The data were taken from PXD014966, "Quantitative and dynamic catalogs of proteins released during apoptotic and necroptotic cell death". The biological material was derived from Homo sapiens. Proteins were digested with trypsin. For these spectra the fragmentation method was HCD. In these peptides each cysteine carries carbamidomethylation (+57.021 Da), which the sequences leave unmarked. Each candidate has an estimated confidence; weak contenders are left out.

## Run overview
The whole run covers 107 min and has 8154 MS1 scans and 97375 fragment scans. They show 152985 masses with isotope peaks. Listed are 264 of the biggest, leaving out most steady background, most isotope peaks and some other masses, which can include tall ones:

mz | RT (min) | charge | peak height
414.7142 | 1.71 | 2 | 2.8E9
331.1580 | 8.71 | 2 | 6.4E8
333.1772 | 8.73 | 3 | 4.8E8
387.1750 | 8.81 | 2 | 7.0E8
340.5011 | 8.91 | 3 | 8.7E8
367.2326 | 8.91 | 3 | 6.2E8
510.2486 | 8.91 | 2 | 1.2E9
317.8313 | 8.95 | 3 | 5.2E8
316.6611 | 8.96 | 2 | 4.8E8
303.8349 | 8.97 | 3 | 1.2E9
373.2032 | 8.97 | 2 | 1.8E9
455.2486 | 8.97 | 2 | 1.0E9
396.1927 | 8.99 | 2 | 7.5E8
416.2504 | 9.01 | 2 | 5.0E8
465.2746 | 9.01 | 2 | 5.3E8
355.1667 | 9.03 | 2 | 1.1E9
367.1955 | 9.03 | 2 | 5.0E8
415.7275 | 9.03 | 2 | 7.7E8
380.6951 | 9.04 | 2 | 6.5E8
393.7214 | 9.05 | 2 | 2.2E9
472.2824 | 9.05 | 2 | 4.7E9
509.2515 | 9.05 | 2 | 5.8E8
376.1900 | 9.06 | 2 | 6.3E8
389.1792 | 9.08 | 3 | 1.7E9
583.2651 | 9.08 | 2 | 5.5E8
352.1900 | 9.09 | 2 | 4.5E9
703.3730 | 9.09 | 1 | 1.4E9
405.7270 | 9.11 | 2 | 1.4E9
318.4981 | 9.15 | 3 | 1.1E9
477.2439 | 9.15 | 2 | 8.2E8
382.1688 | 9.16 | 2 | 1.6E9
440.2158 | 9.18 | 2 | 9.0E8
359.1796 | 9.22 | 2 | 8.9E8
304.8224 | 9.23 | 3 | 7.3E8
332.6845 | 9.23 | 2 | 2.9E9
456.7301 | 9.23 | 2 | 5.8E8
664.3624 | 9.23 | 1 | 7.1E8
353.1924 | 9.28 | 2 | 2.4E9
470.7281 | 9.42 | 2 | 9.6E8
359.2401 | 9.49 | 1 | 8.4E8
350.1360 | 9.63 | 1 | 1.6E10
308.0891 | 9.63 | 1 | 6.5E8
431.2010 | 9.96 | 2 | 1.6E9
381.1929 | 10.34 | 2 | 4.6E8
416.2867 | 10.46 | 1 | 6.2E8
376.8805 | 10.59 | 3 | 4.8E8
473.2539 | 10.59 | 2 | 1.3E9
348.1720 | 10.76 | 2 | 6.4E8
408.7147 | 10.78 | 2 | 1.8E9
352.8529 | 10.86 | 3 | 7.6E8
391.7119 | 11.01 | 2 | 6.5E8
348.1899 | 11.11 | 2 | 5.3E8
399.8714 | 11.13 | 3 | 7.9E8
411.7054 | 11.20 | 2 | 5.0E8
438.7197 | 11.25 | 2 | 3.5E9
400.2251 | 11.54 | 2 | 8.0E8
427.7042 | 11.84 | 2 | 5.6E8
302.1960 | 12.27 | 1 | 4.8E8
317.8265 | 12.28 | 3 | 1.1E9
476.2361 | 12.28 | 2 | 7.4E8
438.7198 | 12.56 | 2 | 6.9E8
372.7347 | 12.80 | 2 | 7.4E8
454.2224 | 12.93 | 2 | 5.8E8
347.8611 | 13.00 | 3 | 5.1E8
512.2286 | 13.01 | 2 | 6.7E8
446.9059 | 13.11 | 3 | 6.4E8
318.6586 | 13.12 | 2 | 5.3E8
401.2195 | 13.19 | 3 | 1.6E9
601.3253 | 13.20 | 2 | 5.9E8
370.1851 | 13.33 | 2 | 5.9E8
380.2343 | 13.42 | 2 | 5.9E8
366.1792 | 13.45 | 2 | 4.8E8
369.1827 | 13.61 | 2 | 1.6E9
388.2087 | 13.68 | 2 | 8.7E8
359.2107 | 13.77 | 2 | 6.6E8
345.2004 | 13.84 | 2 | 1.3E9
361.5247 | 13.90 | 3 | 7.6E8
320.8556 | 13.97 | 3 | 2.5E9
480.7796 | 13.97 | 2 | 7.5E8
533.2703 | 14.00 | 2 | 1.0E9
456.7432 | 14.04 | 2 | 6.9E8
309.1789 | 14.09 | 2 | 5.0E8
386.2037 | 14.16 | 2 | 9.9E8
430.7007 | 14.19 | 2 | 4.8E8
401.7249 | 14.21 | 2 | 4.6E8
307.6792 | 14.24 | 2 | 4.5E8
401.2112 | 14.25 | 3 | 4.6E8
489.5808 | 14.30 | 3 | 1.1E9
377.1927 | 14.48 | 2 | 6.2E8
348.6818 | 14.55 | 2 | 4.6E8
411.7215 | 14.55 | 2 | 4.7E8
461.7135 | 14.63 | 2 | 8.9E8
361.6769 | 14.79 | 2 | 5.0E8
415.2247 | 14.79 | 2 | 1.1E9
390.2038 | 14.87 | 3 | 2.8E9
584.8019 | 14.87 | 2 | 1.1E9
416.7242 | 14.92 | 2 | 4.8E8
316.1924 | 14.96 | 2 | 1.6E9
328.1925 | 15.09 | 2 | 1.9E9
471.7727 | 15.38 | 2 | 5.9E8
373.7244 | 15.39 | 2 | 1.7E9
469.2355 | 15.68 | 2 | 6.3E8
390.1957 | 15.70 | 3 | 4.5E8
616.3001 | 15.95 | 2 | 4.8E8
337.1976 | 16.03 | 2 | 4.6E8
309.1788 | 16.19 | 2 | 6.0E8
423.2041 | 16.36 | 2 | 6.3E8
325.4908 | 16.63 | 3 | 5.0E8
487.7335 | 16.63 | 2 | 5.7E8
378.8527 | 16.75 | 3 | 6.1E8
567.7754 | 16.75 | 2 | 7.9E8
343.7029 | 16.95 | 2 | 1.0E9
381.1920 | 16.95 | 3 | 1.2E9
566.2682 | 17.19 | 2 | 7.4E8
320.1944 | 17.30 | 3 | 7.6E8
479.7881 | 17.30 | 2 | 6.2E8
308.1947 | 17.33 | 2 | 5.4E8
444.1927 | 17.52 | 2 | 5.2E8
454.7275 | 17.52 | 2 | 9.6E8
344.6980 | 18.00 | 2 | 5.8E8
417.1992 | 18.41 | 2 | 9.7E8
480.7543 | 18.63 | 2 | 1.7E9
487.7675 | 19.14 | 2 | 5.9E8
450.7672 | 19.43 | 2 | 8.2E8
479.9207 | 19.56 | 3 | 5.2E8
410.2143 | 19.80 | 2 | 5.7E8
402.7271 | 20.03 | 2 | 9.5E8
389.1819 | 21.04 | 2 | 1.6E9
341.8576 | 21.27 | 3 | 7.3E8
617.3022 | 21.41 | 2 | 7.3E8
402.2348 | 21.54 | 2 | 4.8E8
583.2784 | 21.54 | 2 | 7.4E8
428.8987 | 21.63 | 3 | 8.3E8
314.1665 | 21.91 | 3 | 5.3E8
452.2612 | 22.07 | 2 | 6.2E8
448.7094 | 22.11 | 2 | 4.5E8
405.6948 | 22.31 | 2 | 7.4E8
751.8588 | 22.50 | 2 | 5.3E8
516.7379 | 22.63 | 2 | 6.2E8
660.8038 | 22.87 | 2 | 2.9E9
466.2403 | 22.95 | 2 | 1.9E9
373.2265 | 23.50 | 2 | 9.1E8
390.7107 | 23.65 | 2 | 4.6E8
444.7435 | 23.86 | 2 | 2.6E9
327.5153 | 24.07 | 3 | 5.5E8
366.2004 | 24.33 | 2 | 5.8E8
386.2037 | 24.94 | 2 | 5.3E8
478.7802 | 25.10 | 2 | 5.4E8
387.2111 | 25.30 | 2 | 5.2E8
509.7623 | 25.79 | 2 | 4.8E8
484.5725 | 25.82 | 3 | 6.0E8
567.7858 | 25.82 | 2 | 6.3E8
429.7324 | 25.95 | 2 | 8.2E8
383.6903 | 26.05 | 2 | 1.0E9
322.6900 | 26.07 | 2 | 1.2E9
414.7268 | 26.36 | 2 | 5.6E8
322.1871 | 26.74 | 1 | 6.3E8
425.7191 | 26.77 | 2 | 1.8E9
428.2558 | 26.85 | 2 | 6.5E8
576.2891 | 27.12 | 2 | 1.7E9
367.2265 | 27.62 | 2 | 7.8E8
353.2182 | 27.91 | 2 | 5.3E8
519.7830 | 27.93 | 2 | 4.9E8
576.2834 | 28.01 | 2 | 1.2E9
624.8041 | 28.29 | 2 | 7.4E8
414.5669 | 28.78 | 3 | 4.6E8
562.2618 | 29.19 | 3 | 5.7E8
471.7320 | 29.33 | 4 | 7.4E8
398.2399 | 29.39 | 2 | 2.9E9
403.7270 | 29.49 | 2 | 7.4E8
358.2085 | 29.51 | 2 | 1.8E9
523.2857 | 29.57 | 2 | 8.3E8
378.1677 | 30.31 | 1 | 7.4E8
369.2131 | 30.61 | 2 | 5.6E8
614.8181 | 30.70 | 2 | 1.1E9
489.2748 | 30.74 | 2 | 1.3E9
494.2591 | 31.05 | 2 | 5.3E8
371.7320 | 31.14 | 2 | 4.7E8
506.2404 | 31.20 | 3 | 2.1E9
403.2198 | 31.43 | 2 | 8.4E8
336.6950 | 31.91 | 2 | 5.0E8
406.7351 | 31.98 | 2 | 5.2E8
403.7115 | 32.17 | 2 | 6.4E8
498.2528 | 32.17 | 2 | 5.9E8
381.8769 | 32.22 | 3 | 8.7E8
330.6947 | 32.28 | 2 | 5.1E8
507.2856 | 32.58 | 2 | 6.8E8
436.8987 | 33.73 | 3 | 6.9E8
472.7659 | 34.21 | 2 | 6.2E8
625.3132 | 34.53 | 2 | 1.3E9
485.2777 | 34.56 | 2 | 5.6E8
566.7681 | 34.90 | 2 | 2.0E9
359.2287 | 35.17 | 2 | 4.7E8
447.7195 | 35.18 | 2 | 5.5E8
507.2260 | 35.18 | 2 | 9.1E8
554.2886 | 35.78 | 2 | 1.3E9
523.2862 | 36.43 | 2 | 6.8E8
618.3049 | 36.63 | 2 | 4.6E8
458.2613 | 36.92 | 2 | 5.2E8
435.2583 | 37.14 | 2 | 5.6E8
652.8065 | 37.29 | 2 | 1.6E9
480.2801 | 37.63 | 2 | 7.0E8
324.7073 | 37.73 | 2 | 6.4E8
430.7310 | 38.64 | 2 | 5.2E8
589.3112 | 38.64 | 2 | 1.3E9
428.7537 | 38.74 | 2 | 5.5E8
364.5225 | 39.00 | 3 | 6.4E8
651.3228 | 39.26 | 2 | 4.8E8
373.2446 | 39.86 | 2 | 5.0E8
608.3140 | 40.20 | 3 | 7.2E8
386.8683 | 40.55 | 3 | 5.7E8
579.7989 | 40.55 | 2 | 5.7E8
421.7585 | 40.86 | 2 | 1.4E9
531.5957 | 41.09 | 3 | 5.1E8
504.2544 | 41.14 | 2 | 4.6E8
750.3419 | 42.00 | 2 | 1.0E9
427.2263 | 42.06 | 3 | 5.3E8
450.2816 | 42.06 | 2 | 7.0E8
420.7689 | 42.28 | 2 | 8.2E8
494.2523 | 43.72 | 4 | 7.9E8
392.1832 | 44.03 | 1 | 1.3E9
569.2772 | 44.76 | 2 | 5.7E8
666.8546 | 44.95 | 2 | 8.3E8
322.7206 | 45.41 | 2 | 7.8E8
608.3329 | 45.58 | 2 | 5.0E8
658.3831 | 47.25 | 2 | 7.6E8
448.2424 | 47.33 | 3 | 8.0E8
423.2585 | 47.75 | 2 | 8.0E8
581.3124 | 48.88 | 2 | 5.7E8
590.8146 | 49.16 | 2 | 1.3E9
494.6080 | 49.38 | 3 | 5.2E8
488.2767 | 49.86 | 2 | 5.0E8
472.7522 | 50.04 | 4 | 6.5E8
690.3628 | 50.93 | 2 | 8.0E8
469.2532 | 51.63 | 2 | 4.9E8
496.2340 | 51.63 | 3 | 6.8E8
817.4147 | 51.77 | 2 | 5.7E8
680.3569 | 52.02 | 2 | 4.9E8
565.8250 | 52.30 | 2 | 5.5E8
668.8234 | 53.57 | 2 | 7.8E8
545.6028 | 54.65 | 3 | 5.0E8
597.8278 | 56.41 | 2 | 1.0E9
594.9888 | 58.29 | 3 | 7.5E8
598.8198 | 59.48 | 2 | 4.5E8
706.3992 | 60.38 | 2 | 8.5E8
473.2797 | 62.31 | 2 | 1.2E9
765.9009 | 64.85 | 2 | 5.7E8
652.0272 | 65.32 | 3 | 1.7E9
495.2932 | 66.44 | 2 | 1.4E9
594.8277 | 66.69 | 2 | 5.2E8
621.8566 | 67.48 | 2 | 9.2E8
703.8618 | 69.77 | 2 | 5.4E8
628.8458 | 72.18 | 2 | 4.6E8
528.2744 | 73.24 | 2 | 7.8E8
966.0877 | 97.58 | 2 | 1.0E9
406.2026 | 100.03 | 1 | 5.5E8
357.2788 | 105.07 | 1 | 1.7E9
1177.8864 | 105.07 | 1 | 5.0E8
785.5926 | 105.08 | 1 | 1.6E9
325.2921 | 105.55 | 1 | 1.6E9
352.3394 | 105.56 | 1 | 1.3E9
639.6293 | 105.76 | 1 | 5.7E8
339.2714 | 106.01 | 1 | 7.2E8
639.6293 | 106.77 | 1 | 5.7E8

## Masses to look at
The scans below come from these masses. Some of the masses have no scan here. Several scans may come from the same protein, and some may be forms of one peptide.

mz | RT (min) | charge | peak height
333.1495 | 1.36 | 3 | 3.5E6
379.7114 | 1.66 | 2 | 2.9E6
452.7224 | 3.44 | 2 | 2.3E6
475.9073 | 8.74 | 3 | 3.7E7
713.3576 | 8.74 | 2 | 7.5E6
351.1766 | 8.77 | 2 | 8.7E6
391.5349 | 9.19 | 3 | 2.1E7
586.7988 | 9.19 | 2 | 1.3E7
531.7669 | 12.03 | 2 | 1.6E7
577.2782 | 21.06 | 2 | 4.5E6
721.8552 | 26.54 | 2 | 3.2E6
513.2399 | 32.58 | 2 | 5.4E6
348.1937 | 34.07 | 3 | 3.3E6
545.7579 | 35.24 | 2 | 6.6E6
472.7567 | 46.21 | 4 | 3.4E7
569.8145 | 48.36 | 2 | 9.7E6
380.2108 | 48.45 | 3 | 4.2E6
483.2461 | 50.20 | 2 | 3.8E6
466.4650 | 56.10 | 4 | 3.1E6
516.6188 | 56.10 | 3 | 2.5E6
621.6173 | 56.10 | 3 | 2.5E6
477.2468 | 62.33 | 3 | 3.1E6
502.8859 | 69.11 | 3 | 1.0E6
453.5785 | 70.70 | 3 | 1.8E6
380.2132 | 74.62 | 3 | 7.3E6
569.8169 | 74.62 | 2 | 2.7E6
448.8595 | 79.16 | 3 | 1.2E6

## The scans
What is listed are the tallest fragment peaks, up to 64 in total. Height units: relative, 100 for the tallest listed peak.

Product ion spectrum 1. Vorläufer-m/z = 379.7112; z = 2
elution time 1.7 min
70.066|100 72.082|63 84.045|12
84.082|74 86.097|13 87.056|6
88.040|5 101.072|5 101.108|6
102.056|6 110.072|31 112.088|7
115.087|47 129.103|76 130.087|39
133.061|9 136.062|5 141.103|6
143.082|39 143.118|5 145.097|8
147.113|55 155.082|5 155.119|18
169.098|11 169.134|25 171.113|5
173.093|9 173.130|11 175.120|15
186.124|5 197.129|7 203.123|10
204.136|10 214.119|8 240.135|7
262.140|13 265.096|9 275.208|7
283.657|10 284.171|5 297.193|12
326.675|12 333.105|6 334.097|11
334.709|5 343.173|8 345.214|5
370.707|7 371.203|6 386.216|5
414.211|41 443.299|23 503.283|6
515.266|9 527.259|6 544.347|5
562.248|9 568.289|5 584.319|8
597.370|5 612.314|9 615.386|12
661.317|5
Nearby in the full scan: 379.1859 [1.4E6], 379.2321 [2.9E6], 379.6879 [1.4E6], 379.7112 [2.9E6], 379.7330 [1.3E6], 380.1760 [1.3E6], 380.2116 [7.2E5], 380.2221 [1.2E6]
Identified fragments:
70.066 → imm(P)
84.045 → imm(E-H2O)
84.082 → imm(K-NH3)
101.108 → imm(K)
102.056 → imm(E)
112.088 → imm(R-NH3)
129.103 → y1-H2O
130.087 → y1-NH3
147.113 → y1
343.173 → b3
345.214 → y3
370.707 → p-H2O(2+)
371.203 → p-NH3(2+)
386.216 → a4
414.211 → b4
584.319 → a6
612.314 → b6
Hits: {"RGEAPTK": "about even, 50%"}
Another precursor seems to contribute: AAATPAKK (2+, m/z 379.23): b2 143.082, b3 214.119, y2 275.208, y4 443.299, y5 544.347, y6 615.386

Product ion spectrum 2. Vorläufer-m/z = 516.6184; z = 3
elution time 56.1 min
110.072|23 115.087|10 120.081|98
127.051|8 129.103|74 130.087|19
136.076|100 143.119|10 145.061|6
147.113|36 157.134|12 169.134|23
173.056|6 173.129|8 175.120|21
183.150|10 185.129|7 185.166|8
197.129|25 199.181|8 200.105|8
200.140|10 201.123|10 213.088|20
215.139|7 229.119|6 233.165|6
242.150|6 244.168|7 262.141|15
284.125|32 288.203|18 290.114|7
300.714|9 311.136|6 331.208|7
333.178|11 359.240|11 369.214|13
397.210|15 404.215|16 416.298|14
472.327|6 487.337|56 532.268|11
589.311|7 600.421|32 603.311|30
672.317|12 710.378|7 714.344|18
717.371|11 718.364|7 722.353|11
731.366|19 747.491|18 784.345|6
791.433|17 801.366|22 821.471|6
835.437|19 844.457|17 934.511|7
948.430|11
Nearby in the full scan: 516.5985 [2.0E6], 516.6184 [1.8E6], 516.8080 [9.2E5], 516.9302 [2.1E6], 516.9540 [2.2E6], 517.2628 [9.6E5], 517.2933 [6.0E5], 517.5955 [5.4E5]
Identified fragments:
120.081 → imm(F)
129.103 → y1-H2O
130.087 → y1-NH3
147.113 → y1
200.140 → b2
244.168 → y4(2+)
300.714 → y5(2+)
397.210 → b4-NH3
416.298 → y3
487.337 → y4
600.421 → y5
672.317 → b6
710.378 → y12(2+)
747.491 → y6
784.345 → b7-NH3
801.366 → b7
948.430 → b8
Hits: {"KADVEEEFLALRK": "almost certain, 99%"}

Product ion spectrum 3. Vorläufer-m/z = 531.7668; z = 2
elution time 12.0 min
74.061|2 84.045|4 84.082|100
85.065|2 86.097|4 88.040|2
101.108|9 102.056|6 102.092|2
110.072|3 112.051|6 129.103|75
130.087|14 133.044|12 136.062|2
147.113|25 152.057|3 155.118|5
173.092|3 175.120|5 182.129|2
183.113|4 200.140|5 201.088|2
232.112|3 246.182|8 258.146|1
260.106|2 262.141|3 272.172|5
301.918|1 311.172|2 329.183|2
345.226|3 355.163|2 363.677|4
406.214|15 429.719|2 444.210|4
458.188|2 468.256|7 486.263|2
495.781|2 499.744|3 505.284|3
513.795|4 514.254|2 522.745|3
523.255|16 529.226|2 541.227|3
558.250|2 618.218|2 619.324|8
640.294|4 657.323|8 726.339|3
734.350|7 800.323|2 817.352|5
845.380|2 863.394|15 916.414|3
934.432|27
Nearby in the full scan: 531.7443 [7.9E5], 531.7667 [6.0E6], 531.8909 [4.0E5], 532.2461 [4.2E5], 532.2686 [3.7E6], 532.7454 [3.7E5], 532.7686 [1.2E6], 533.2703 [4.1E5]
Identified fragments:
84.045 → imm(E-H2O)
84.082 → imm(K-NH3)
88.040 → imm(D)
101.108 → a1
102.056 → imm(E)
129.103 → y1-H2O
130.087 → y1-NH3
133.044 → imm(C(cam))
147.113 → y1
173.092 → AE-CO internal
182.129 → b2-H2O
183.113 → b2-NH3
200.140 → b2
201.088 → AE internal
232.112 → VC-CO internal
246.182 → y2
260.106 → VC internal
311.172 → b3-H2O
329.183 → b3
406.214 → y3
444.210 → b4
458.188 → EDNV internal
505.284 → y4
523.255 → p-NH3(2+)
541.227 → b5-NH3
558.250 → b5
619.324 → y5
640.294 → b6-NH3
657.323 → b6
734.350 → y6
800.323 → b7-NH3
817.352 → b7
845.380 → y7-H2O
863.394 → y7
916.414 → b8
934.432 → y8
Hits: {"KAEDNVCVK": "almost certain, 99%"}

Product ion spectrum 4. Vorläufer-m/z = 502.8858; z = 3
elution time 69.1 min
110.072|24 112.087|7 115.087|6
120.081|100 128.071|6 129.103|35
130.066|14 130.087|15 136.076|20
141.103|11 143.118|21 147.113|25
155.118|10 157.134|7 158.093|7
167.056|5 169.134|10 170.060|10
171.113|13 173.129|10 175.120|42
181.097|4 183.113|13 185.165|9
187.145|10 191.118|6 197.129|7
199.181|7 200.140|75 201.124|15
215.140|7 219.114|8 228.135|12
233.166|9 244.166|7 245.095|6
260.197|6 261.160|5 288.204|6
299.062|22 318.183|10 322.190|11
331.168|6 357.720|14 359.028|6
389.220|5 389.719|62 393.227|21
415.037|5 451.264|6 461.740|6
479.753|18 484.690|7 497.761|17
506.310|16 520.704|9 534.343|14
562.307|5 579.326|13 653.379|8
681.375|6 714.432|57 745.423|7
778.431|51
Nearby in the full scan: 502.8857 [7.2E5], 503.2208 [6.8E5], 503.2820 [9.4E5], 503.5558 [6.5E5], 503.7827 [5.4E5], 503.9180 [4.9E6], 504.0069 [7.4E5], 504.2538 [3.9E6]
Identified fragments:
112.087 → imm(R-NH3)
120.081 → imm(F)
158.093 → y1-NH3
175.120 → y1
183.113 → b2-NH3
200.140 → b2
322.190 → y2
393.227 → y3
506.310 → y4
653.379 → y5
Hits: {"KADVEEEFLAFR and an iron(III) ion in place of three protons (+52.911 Da), position not fixed by the fragments": "highly likely, 90%"}

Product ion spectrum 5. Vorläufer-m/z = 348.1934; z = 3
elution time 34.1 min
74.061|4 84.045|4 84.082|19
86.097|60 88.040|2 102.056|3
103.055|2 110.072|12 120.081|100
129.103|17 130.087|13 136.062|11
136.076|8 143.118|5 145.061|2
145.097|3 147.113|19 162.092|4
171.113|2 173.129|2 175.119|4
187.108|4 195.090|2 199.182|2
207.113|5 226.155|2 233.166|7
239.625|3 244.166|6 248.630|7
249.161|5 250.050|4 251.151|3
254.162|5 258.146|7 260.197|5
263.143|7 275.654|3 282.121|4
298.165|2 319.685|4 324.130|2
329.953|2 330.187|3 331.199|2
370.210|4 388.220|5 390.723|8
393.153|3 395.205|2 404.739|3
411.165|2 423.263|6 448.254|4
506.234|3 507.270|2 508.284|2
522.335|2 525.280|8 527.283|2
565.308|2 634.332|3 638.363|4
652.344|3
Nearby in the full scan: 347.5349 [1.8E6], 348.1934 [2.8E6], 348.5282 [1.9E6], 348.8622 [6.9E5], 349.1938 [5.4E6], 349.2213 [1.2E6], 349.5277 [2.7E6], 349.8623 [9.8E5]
Identified fragments:
74.061 → y1(2+)
84.082 → imm(K-NH3)
86.097 → imm(L/I)
110.072 → imm(H)
120.081 → imm(F)
129.103 → y1-H2O
130.087 → y1-NH3
143.118 → GL-CO internal
145.061 → SG internal
147.113 → y1
171.113 → GL internal
195.090 → HG internal
207.113 → a2
226.155 → y2-H2O
244.166 → y2
251.151 → LH internal
258.146 → SGL internal
263.143 → y5(2+)
282.121 → HGS internal
319.685 → y6(2+)
331.199 → y3
370.210 → y4-H2O
388.220 → y4
395.205 → LHGS internal
404.739 → y8(2+)
448.254 → y9(2+)
507.270 → y5-H2O
525.280 → y5
638.363 → y6
Hits: {"FSGLLHGSPK": "almost certain, 99%"}

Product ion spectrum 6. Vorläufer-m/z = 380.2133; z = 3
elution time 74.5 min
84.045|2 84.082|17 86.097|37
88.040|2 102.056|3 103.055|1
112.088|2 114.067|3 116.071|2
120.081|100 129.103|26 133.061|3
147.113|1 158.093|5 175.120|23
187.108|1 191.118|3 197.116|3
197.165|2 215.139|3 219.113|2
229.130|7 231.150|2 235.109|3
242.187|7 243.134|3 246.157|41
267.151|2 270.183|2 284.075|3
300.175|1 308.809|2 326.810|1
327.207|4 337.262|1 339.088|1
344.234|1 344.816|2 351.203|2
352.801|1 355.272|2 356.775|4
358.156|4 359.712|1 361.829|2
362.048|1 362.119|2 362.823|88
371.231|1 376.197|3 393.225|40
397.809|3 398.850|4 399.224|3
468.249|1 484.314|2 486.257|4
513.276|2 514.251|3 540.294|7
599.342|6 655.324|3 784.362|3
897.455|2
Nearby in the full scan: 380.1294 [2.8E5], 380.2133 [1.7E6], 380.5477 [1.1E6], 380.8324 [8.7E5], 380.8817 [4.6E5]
Identified fragments:
84.045 → imm(E-H2O)
84.082 → imm(K-NH3)
86.097 → imm(L/I)
88.040 → imm(D)
102.056 → imm(E)
112.088 → imm(R-NH3)
120.081 → imm(F)
158.093 → y1-NH3
175.120 → y1
191.118 → FA-CO internal
197.116 → y3(2+)
215.139 → LE-CO internal
219.113 → FA internal
229.130 → y2-NH3
242.187 → b2
243.134 → LE internal
246.157 → y2
300.175 → b5(2+)
337.262 → b3-H2O
355.272 → b3
371.231 → KLE internal
376.197 → y3-NH3
393.225 → y3
484.314 → b4
486.257 → KLED internal
513.276 → y8(2+)
540.294 → y4
599.342 → b5
655.324 → y5
784.362 → y6
897.455 → y7
Hits: {"LKLEDFFAR": "almost certain, 99%"}

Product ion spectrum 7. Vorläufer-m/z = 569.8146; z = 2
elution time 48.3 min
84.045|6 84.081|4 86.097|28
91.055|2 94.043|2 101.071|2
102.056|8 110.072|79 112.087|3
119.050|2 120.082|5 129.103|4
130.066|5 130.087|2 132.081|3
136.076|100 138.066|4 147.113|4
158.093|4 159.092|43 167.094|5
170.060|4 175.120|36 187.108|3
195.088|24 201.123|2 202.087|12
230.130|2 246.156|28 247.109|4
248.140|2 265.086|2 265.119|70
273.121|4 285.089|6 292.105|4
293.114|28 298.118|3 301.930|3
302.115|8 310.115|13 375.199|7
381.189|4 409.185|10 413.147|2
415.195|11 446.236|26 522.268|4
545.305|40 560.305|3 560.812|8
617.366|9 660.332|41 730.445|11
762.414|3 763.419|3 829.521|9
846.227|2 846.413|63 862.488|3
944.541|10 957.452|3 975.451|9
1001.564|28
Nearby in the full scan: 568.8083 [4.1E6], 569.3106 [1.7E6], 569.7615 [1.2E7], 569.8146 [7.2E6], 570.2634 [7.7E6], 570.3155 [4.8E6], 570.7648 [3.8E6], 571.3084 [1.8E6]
Identified fragments:
86.097 → imm(L/I)
110.072 → imm(H)
112.087 → imm(R-NH3)
158.093 → y1-NH3
167.094 → a2
175.120 → y1
195.088 → b2
273.121 → y2-NH3
292.105 → b3-H2O
310.115 → b3
381.189 → a4
409.185 → b4
522.268 → b5
560.812 → p-H2O(2+)
617.366 → y5
730.445 → y6
829.521 → y7
944.541 → y8
1001.564 → y9
Hits: {"HGDVITIIDR": "almost certain, 99%"}
Another precursor seems to contribute: YEWDVAEAR (2+, m/z 569.76): y2 246.156, b2 293.114, y3 375.199, y4 446.236, y5 545.305, y6 660.332, y7 846.413, y8 975.451

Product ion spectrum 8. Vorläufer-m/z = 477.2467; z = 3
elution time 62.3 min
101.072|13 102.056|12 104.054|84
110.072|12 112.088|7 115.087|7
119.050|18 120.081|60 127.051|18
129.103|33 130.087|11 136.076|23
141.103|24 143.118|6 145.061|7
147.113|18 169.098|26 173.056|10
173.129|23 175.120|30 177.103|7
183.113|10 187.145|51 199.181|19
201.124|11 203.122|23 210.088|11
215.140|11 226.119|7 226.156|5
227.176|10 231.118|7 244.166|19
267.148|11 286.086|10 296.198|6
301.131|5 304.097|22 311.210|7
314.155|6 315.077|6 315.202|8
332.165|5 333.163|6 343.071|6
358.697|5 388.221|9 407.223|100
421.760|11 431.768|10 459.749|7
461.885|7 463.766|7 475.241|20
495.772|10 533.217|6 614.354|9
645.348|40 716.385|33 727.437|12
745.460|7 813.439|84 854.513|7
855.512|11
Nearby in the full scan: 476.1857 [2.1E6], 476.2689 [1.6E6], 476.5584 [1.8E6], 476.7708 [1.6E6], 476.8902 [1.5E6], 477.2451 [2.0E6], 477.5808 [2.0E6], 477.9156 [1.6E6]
Identified fragments:
104.054 → imm(M)
110.072 → imm(H)
112.088 → imm(R-NH3)
136.076 → imm(Y)
141.103 → PA-CO internal
145.061 → a2
169.098 → PA internal
173.056 → b2
173.129 → VT-CO internal
175.120 → y1
183.113 → VT-H2O internal
187.145 → TL-CO internal
201.124 → VT internal
203.122 → MV-CO internal
215.140 → TL internal
226.119 → PAG internal
231.118 → MV internal
286.086 → b3-H2O
301.131 → YH internal
304.097 → b3
314.155 → MVT-H2O internal
332.165 → MVT internal
358.697 → y6(2+)
407.223 → y7(2+)
463.766 → y8(2+)
475.241 → y3
645.348 → y5
716.385 → y6
813.439 → y7
Hits: {"GDMVTLPAGIYHR": "almost certain, 99%"}

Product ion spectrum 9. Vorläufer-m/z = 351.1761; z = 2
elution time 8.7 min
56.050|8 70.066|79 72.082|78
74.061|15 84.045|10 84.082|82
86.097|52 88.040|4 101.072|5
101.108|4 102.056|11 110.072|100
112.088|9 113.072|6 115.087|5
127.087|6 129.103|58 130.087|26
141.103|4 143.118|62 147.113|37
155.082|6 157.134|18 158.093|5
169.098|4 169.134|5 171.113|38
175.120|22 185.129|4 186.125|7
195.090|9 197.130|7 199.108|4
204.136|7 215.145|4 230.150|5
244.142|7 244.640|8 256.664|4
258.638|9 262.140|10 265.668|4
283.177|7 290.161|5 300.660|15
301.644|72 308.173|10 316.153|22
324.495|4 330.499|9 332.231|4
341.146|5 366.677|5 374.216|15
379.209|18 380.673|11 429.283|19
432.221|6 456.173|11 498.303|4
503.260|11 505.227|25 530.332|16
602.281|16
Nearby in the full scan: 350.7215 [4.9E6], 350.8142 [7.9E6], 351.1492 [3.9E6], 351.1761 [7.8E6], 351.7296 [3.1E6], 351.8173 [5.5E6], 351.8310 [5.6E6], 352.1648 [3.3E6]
Identified fragments:
70.066 → imm(P)
72.082 → imm(V)
84.045 → imm(E-H2O)
84.082 → imm(K-NH3)
88.040 → imm(D)
101.108 → imm(K)
102.056 → imm(E)
129.103 → y1-H2O
130.087 → y1-NH3
147.113 → y1
169.134 → a2
197.130 → b2
262.140 → y2
301.644 → y6(2+)
341.146 → PGGE internal
456.173 → PGGED internal
505.227 → y5
602.281 → y6
Hits: {"VPGGEDK": "highly likely, 90%"}

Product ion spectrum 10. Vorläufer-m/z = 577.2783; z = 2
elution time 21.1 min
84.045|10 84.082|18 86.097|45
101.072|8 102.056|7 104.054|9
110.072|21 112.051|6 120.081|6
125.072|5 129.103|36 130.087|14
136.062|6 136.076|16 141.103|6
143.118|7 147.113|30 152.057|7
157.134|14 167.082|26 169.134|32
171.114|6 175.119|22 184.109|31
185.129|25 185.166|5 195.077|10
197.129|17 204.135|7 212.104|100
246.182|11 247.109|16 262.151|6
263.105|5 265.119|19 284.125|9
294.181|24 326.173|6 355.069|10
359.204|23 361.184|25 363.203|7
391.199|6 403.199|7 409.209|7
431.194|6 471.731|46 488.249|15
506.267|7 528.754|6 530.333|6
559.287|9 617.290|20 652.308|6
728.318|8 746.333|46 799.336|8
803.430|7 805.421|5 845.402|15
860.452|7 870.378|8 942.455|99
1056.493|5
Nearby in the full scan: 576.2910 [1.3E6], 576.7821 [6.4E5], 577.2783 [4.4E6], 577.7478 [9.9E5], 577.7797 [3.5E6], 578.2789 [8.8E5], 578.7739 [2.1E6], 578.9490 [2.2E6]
Identified fragments:
84.045 → imm(E-H2O)
102.056 → imm(E)
169.134 → PV-CO internal
175.119 → y1
184.109 → a2
195.077 → b2-NH3
197.129 → PV internal
212.104 → b2
262.151 → y2
326.173 → PVE internal
359.204 → y3
391.199 → b4-NH3
471.731 → y8(2+)
488.249 → y4
528.754 → y9(2+)
617.290 → y5
728.318 → y6-H2O
746.333 → y6
845.402 → y7
942.455 → y8
1056.493 → y9
Hits: {"PNPVEEEPSR": "almost certain, 99%"}

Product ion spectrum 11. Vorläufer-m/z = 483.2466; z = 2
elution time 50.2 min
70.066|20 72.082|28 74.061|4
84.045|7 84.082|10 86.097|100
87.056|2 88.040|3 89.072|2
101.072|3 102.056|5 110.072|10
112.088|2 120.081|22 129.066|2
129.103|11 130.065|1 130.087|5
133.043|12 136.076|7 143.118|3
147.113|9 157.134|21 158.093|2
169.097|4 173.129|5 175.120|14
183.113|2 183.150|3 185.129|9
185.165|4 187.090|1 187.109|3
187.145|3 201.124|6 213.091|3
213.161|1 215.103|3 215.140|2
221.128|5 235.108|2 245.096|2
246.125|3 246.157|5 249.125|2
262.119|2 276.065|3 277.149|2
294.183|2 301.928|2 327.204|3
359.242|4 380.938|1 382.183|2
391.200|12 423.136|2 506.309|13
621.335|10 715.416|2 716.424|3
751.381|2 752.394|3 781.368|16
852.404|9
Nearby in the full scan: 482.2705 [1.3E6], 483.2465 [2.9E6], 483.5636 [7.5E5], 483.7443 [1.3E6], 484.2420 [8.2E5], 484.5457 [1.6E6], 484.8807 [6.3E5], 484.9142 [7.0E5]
Identified fragments:
86.097 → imm(L/I)
88.040 → imm(D)
112.088 → imm(R-NH3)
120.081 → imm(F)
133.043 → imm(C(cam))
157.134 → a2
158.093 → y1-NH3
175.120 → y1
185.129 → b2
246.157 → y2
276.065 → CD internal
359.242 → y3
382.183 → y6-H2O(2+)
423.136 → CDF internal
506.309 → y4
621.335 → y5
781.368 → y6
852.404 → y7
Hits: {"LACDFLAR": "almost certain, 99%"}

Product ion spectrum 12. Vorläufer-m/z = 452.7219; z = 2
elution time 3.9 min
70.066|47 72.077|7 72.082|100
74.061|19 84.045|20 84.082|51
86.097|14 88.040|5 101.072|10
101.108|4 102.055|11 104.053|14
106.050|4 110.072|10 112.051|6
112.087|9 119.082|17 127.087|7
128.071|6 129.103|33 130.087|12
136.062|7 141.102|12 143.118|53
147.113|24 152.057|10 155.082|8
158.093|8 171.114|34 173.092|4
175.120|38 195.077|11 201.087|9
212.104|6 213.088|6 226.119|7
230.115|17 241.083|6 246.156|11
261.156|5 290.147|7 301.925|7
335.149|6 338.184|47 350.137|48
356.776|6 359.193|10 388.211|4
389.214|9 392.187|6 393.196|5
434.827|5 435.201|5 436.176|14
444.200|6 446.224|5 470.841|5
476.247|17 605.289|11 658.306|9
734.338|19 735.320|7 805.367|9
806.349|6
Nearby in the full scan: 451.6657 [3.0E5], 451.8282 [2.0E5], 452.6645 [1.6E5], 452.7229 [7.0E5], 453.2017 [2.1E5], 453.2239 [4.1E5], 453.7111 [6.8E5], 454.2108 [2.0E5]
Identified fragments:
72.082 → imm(V)
84.045 → imm(E-H2O)
84.082 → imm(K-NH3)
101.072 → imm(Q)
101.108 → imm(K)
102.055 → imm(E)
129.103 → y1-H2O
130.087 → y1-NH3
143.118 → a2
147.113 → y1
171.114 → b2
230.115 → y5-NH3(2+)
389.214 → y4
476.247 → y5
605.289 → y6
734.338 → y7
805.367 → y8
Hits: {"VAEESGGQK": "almost certain, 99%"}

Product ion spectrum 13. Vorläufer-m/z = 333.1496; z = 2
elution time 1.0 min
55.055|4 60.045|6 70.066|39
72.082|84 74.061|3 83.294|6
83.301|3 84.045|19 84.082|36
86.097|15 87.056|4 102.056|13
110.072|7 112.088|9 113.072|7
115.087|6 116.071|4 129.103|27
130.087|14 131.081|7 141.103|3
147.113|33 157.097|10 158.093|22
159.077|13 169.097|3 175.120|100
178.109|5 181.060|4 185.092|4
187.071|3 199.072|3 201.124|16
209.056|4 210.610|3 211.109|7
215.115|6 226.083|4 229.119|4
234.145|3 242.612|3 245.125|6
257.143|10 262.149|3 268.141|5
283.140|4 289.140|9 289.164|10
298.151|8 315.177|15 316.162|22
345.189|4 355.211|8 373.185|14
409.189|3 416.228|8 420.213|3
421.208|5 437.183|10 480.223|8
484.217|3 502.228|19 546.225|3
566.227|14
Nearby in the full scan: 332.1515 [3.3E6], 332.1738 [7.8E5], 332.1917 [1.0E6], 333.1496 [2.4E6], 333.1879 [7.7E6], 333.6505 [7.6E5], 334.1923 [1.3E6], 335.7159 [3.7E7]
Identified fragments: none
Hits: no peptide assigned

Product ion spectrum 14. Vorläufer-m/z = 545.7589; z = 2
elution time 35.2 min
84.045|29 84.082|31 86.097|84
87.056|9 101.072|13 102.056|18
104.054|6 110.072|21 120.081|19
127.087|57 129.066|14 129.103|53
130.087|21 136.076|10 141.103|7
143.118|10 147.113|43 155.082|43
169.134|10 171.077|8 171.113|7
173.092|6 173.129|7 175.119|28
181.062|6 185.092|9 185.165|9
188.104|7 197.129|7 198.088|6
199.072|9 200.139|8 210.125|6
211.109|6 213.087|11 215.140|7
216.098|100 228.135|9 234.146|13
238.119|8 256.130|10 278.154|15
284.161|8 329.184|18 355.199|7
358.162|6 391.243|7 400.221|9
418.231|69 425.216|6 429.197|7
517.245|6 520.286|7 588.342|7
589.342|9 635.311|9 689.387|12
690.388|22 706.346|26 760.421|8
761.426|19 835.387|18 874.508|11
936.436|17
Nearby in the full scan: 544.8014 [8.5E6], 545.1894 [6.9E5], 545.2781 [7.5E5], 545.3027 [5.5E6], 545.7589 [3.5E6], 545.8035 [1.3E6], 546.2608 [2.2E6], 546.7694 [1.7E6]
Identified fragments:
84.045 → imm(E-H2O)
84.082 → imm(K-NH3)
86.097 → imm(L/I)
102.056 → imm(E)
104.054 → imm(M)
127.087 → a2
129.103 → y1-H2O
130.087 → y1-NH3
147.113 → y1
155.082 → b2
228.135 → a3
238.119 → b3-H2O
256.130 → b3
278.154 → y2
358.162 → DEL internal
391.243 → y3
429.197 → ADEL internal
517.245 → y9(2+)
520.286 → y4
635.311 → y5
706.346 → y6
835.387 → y7
936.436 → y8
Hits: {"GPTEADELMK": "almost certain, 99%"}

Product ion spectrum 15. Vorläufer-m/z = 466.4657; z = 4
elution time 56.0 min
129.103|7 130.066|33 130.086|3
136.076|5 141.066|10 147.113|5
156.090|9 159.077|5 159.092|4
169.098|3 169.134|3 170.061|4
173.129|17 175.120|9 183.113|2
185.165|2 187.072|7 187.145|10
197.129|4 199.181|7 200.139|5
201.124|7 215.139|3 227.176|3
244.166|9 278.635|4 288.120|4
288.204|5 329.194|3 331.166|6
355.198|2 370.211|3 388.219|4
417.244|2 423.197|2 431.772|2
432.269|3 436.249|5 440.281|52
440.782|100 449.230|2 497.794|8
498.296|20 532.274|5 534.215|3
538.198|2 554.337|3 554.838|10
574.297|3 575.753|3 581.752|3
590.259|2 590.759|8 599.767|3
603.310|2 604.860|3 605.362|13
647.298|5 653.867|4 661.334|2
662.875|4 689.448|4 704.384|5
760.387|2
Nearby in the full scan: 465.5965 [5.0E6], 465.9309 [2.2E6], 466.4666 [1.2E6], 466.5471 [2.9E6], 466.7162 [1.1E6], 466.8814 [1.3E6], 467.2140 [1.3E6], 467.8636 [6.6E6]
Identified fragments:
136.076 → imm(Y)
175.120 → y1
288.204 → y2
417.244 → y3
449.230 → y7(2+)
532.274 → y4
574.297 → y9(2+)
599.767 → b9-H2O(2+)
647.298 → y5
760.387 → y6
Hits: {"M[Oxidation]FYEEHLHLDDEIR": "highly likely, 90%"}

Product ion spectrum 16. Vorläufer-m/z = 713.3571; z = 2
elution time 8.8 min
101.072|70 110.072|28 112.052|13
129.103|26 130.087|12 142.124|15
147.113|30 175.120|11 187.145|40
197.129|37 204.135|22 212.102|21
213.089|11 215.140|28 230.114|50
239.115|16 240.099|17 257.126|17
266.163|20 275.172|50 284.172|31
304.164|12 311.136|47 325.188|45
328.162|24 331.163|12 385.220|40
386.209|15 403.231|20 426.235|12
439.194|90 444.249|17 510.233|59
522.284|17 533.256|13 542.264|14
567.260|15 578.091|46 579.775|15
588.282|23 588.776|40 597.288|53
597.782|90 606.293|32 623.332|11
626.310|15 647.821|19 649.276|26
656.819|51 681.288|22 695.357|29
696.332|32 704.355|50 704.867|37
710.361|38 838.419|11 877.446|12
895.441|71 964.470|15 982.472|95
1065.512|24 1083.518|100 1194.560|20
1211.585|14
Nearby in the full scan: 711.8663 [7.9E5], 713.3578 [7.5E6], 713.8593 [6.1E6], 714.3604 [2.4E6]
Identified fragments:
101.072 → imm(Q)
110.072 → imm(H)
129.103 → y1-H2O
130.087 → y1-NH3
147.113 → y1
187.145 → a2
197.129 → b2-H2O
212.102 → TQ-H2O internal
215.140 → b2
230.114 → TQ internal
239.115 → TH internal
266.163 → y2-H2O
284.172 → y2
325.188 → b3-H2O
331.163 → TQT internal
385.220 → y3
426.235 → b4-H2O
444.249 → b4
522.284 → y4
533.256 → y10-H2O(2+)
542.264 → y10(2+)
597.288 → y11-H2O(2+)
597.782 → y11-NH3(2+)
606.293 → y11(2+)
623.332 → y5
656.819 → y12(2+)
704.355 → p-H2O(2+)
710.361 → y6
838.419 → y7
895.441 → y8
964.470 → y9-H2O
982.472 → y9
1065.512 → y10-H2O
1083.518 → y10
1194.560 → y11-NH3
1211.585 → y11
Hits: {"LTQTSGQSTHTHK": "almost certain, 99%"}

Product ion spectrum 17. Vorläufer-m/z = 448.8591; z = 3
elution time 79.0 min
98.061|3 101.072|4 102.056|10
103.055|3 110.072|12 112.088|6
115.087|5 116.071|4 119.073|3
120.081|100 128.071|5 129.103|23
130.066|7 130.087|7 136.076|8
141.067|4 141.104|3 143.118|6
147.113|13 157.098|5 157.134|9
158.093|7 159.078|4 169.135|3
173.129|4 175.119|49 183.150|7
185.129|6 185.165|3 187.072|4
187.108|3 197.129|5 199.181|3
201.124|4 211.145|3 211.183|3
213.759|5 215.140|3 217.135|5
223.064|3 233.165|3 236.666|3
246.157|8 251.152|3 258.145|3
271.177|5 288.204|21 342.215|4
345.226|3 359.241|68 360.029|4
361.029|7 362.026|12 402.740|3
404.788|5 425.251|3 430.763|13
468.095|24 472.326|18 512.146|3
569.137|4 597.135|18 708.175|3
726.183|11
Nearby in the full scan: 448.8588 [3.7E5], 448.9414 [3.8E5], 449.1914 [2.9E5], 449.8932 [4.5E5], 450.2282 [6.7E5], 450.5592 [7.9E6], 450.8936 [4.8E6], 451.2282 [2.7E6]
Identified fragments:
102.056 → imm(E)
112.088 → imm(R-NH3)
120.081 → imm(F)
157.134 → LA-CO internal
158.093 → y1-NH3
159.078 → a2
175.119 → y1
185.129 → LA internal
187.072 → b2
236.666 → y4(2+)
258.145 → a3
271.177 → y2-NH3
288.204 → y2
342.215 → y3-NH3
359.241 → y3
468.095 → b4
472.326 → y4
597.135 → b5
708.175 → b6-H2O
726.183 → b6
Hits: {"ADVEEEFLALR, carrying an iron(III) ion in place of three protons (+52.911 Da) at an undetermined site": "highly likely, 90%"}

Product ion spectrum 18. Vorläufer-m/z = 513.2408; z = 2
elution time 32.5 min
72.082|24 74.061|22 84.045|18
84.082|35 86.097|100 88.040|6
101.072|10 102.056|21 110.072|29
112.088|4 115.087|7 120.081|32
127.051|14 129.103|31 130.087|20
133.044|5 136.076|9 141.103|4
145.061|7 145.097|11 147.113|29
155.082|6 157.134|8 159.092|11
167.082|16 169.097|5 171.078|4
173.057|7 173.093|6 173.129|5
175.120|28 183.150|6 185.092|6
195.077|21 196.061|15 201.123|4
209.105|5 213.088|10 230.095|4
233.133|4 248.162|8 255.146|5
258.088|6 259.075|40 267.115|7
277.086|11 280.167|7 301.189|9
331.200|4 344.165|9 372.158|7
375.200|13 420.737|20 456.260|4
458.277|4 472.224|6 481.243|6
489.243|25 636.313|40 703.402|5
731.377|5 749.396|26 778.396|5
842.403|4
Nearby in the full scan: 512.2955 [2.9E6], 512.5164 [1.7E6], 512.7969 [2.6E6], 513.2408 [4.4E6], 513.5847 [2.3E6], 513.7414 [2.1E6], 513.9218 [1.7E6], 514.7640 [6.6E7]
Identified fragments:
84.045 → imm(E-H2O)
86.097 → imm(L/I)
102.056 → a1
112.088 → imm(R-NH3)
120.081 → imm(F)
175.120 → y1
213.088 → b2-CH4SO
259.075 → b2-H2O
277.086 → b2
372.158 → b3-H2O
375.200 → y3
481.243 → p-CH4SO(2+)
489.243 → y4
636.313 → y5
749.396 → y6
Hits: {"EM[Oxidation]IFNAER": "almost certain, 99%"}

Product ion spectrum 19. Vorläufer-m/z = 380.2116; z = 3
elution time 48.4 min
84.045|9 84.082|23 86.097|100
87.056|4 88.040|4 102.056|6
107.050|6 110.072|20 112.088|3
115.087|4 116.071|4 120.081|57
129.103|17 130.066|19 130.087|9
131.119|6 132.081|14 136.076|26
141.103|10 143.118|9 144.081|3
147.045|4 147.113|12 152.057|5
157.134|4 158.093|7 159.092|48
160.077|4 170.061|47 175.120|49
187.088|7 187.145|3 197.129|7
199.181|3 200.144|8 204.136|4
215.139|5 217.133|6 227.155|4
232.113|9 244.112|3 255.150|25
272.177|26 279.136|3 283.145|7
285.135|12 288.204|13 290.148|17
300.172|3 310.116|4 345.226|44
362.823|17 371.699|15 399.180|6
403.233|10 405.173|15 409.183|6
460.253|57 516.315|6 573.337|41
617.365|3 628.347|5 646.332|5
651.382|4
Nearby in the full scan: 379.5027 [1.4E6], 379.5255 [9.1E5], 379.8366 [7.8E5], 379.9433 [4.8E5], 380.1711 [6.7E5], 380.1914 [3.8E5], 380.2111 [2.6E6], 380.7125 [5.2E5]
The same neutral mass as scan 7, at another charge and at about the same time. Recurring here: scan 7's b3, b4, y1 and y5.
Identified fragments:
86.097 → imm(L/I)
88.040 → imm(D)
110.072 → imm(H)
112.088 → imm(R-NH3)
158.093 → y1-NH3
175.120 → y1
290.148 → y2
310.116 → b3
403.233 → y3
409.183 → b4
516.315 → y4
617.365 → y5
Hits: {"HGDVITIIDR": "almost certain, 99%"}

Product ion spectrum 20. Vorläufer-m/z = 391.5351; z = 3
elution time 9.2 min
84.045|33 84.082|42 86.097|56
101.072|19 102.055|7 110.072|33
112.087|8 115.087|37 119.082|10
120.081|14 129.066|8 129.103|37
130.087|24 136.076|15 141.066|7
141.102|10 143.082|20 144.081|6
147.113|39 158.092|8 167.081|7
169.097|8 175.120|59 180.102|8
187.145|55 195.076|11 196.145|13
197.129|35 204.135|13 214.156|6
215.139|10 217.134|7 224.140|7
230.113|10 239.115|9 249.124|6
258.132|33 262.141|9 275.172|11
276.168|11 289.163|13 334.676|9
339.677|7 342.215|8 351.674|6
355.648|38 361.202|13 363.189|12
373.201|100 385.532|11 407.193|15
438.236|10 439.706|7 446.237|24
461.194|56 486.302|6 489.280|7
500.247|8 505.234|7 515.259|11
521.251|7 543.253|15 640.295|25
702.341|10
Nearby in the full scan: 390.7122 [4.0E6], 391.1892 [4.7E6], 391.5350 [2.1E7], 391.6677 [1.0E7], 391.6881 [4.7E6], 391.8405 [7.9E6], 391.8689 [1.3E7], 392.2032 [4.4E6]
Identified fragments:
84.045 → imm(Q-NH3)
84.082 → imm(K-NH3)
86.097 → imm(L/I)
101.072 → a1
110.072 → imm(H)
129.103 → y1-H2O
130.087 → y1-NH3
147.113 → y1
214.156 → a2
224.140 → b2-H2O
262.141 → y2
351.674 → y6(2+)
363.189 → y3
385.532 → p-H2O(3+)
407.193 → y7-NH3(2+)
500.247 → y4
505.234 → b9-NH3(2+)
702.341 → y6
Hits: {"QLTQTTHTDK": "almost certain, 99%"}

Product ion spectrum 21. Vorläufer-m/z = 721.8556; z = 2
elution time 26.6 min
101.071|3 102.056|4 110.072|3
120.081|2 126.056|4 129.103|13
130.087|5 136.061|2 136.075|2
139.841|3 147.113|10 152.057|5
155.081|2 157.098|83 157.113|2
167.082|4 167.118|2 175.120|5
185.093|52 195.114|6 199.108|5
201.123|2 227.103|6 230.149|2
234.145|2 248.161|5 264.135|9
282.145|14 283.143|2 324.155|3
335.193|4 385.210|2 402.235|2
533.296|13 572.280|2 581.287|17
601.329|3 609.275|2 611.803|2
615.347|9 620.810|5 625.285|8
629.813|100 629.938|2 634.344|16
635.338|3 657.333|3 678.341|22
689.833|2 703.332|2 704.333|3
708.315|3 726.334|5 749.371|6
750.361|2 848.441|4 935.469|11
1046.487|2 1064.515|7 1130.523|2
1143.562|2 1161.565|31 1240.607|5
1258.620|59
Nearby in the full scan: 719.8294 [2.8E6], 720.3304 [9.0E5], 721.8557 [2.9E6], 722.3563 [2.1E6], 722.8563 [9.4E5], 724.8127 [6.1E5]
Identified fragments:
102.056 → imm(E)
129.103 → y1-H2O
130.087 → y1-NH3
147.113 → y1
157.098 → a2
167.082 → b2-H2O
167.118 → PP-CO internal
185.093 → b2
195.114 → PP internal
199.108 → TP internal
227.103 → PE internal
230.149 → y2-H2O
248.161 → y2
264.135 → b3-H2O
282.145 → b3
324.155 → PPE internal
335.193 → y3
533.296 → y5
572.280 → y11-H2O(2+)
581.287 → y11(2+)
620.810 → y12-H2O(2+)
625.285 → PPESVD internal
629.813 → y12(2+)
634.344 → y6
678.341 → y13(2+)
749.371 → y7
848.441 → y8
935.469 → y9
1064.515 → y10
1143.562 → y11-H2O
1161.565 → y11
1240.607 → y12-H2O
1258.620 → y12
Hits: {"SPPPESVDTPTSTK": "almost certain, 99%"}

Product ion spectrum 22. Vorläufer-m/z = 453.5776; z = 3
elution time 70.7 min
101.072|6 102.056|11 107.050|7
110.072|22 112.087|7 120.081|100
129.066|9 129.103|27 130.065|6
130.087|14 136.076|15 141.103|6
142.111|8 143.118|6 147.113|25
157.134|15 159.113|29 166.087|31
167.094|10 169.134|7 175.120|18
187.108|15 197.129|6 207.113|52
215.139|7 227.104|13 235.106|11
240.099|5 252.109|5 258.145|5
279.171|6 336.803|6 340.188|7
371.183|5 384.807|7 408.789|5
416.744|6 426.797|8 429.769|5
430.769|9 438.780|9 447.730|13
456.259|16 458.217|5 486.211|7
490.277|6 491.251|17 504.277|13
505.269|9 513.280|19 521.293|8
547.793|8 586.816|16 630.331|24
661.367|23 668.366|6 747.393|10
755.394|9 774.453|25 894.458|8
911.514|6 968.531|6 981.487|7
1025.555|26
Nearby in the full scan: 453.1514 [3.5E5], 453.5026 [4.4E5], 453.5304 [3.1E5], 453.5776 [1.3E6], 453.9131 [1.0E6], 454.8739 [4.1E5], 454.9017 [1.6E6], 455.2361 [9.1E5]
Identified fragments:
102.056 → imm(E)
110.072 → imm(H)
112.087 → imm(R-NH3)
120.081 → imm(F)
159.113 → a2
166.087 → y1
187.108 → b2
207.113 → SF-CO internal
227.104 → PE internal
235.106 → SF internal
252.109 → GGH internal
279.171 → y2
340.188 → PEL internal
456.259 → y7(2+)
504.277 → y9-H2O(2+)
505.269 → y4
513.280 → y9(2+)
586.816 → y10(2+)
630.331 → y11(2+)
661.367 → y5
774.453 → y6
911.514 → y7
968.531 → y8
1025.555 → y9
Hits: {"VSFGGHLRPELF": "almost certain, 99%"}

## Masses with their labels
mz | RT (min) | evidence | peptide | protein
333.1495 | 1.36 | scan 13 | unknown | -
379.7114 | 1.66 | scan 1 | RGEAPTK (only a guess) | MKI67, if the peptide is right
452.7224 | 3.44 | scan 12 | VAEESGGQK | MKI67
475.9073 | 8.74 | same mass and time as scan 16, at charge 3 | LTQTSGQSTHTHK | MKI67
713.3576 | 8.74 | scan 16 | LTQTSGQSTHTHK | MKI67
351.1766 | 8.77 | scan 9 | VPGGEDK | MKI67
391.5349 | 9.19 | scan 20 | QLTQTTHTDK | MKI67
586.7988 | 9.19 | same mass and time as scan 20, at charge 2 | QLTQTTHTDK | MKI67
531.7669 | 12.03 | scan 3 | KAEDNVCVK | MKI67
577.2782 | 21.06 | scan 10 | PNPVEEEPSR | MKI67
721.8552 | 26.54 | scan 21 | SPPPESVDTPTSTK | MKI67
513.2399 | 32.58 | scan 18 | EM[Oxidation]IFNAER | APLP2
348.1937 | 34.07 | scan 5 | FSGLLHGSPK | PSTPIP1
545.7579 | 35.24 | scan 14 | GPTEADELMK | G6PD
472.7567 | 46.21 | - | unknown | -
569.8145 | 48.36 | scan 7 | HGDVITIIDR | MKI67
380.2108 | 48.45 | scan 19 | HGDVITIIDR | MKI67
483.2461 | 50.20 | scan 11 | LACDFLAR | FTSJ3
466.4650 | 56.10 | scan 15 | M[Oxidation]FYEEHLHLDDEIR | ADI1
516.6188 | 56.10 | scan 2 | KADVEEEFLALRK | MKI67
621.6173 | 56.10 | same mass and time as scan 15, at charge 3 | M[Oxidation]FYEEHLHLDDEIR | ADI1
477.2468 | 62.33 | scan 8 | GDMVTLPAGIYHR | ADI1
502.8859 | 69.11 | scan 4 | KADVEEEFLAFR and an iron(III) ion in place of three protons (+52.911 Da), position not fixed by the fragments | MKI67
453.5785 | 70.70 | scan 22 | VSFGGHLRPELF | MKI67
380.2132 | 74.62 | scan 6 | LKLEDFFAR | G6PD
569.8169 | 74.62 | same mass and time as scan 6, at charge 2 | LKLEDFFAR | G6PD
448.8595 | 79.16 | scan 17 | ADVEEEFLALR + an iron(III) ion in place of three protons (+52.911 Da) (site open) | MKI67

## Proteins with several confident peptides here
- Scans 2, 3, 4, 7, 9, 10, 12, 16, 17, 19, 20, 21 and 22: 12 peptides of Proliferation marker protein Ki-67 (MKI67, P46013). These scans cover residues 84-93, 506-517, 1131-1144, 1153-1165, 1423-1429, 1883-1894, 2139-2148, 2622-2634, 2654-2663, 3169-3177 and 3235-3243 of its 3256 residues. Scan 1 may belong here too.
- Scans 6 and 14: 2 peptides of Glucose-6-phosphate 1-dehydrogenase (G6PD, P11413). These scans cover residues 96-104 and 488-497 of its 515 residues.
- Scans 8 and 15: 2 peptides of Acireductone dioxygenase (ADI1, Q9BV57). These scans cover residues 83-96 and 122-134 of its 179 residues.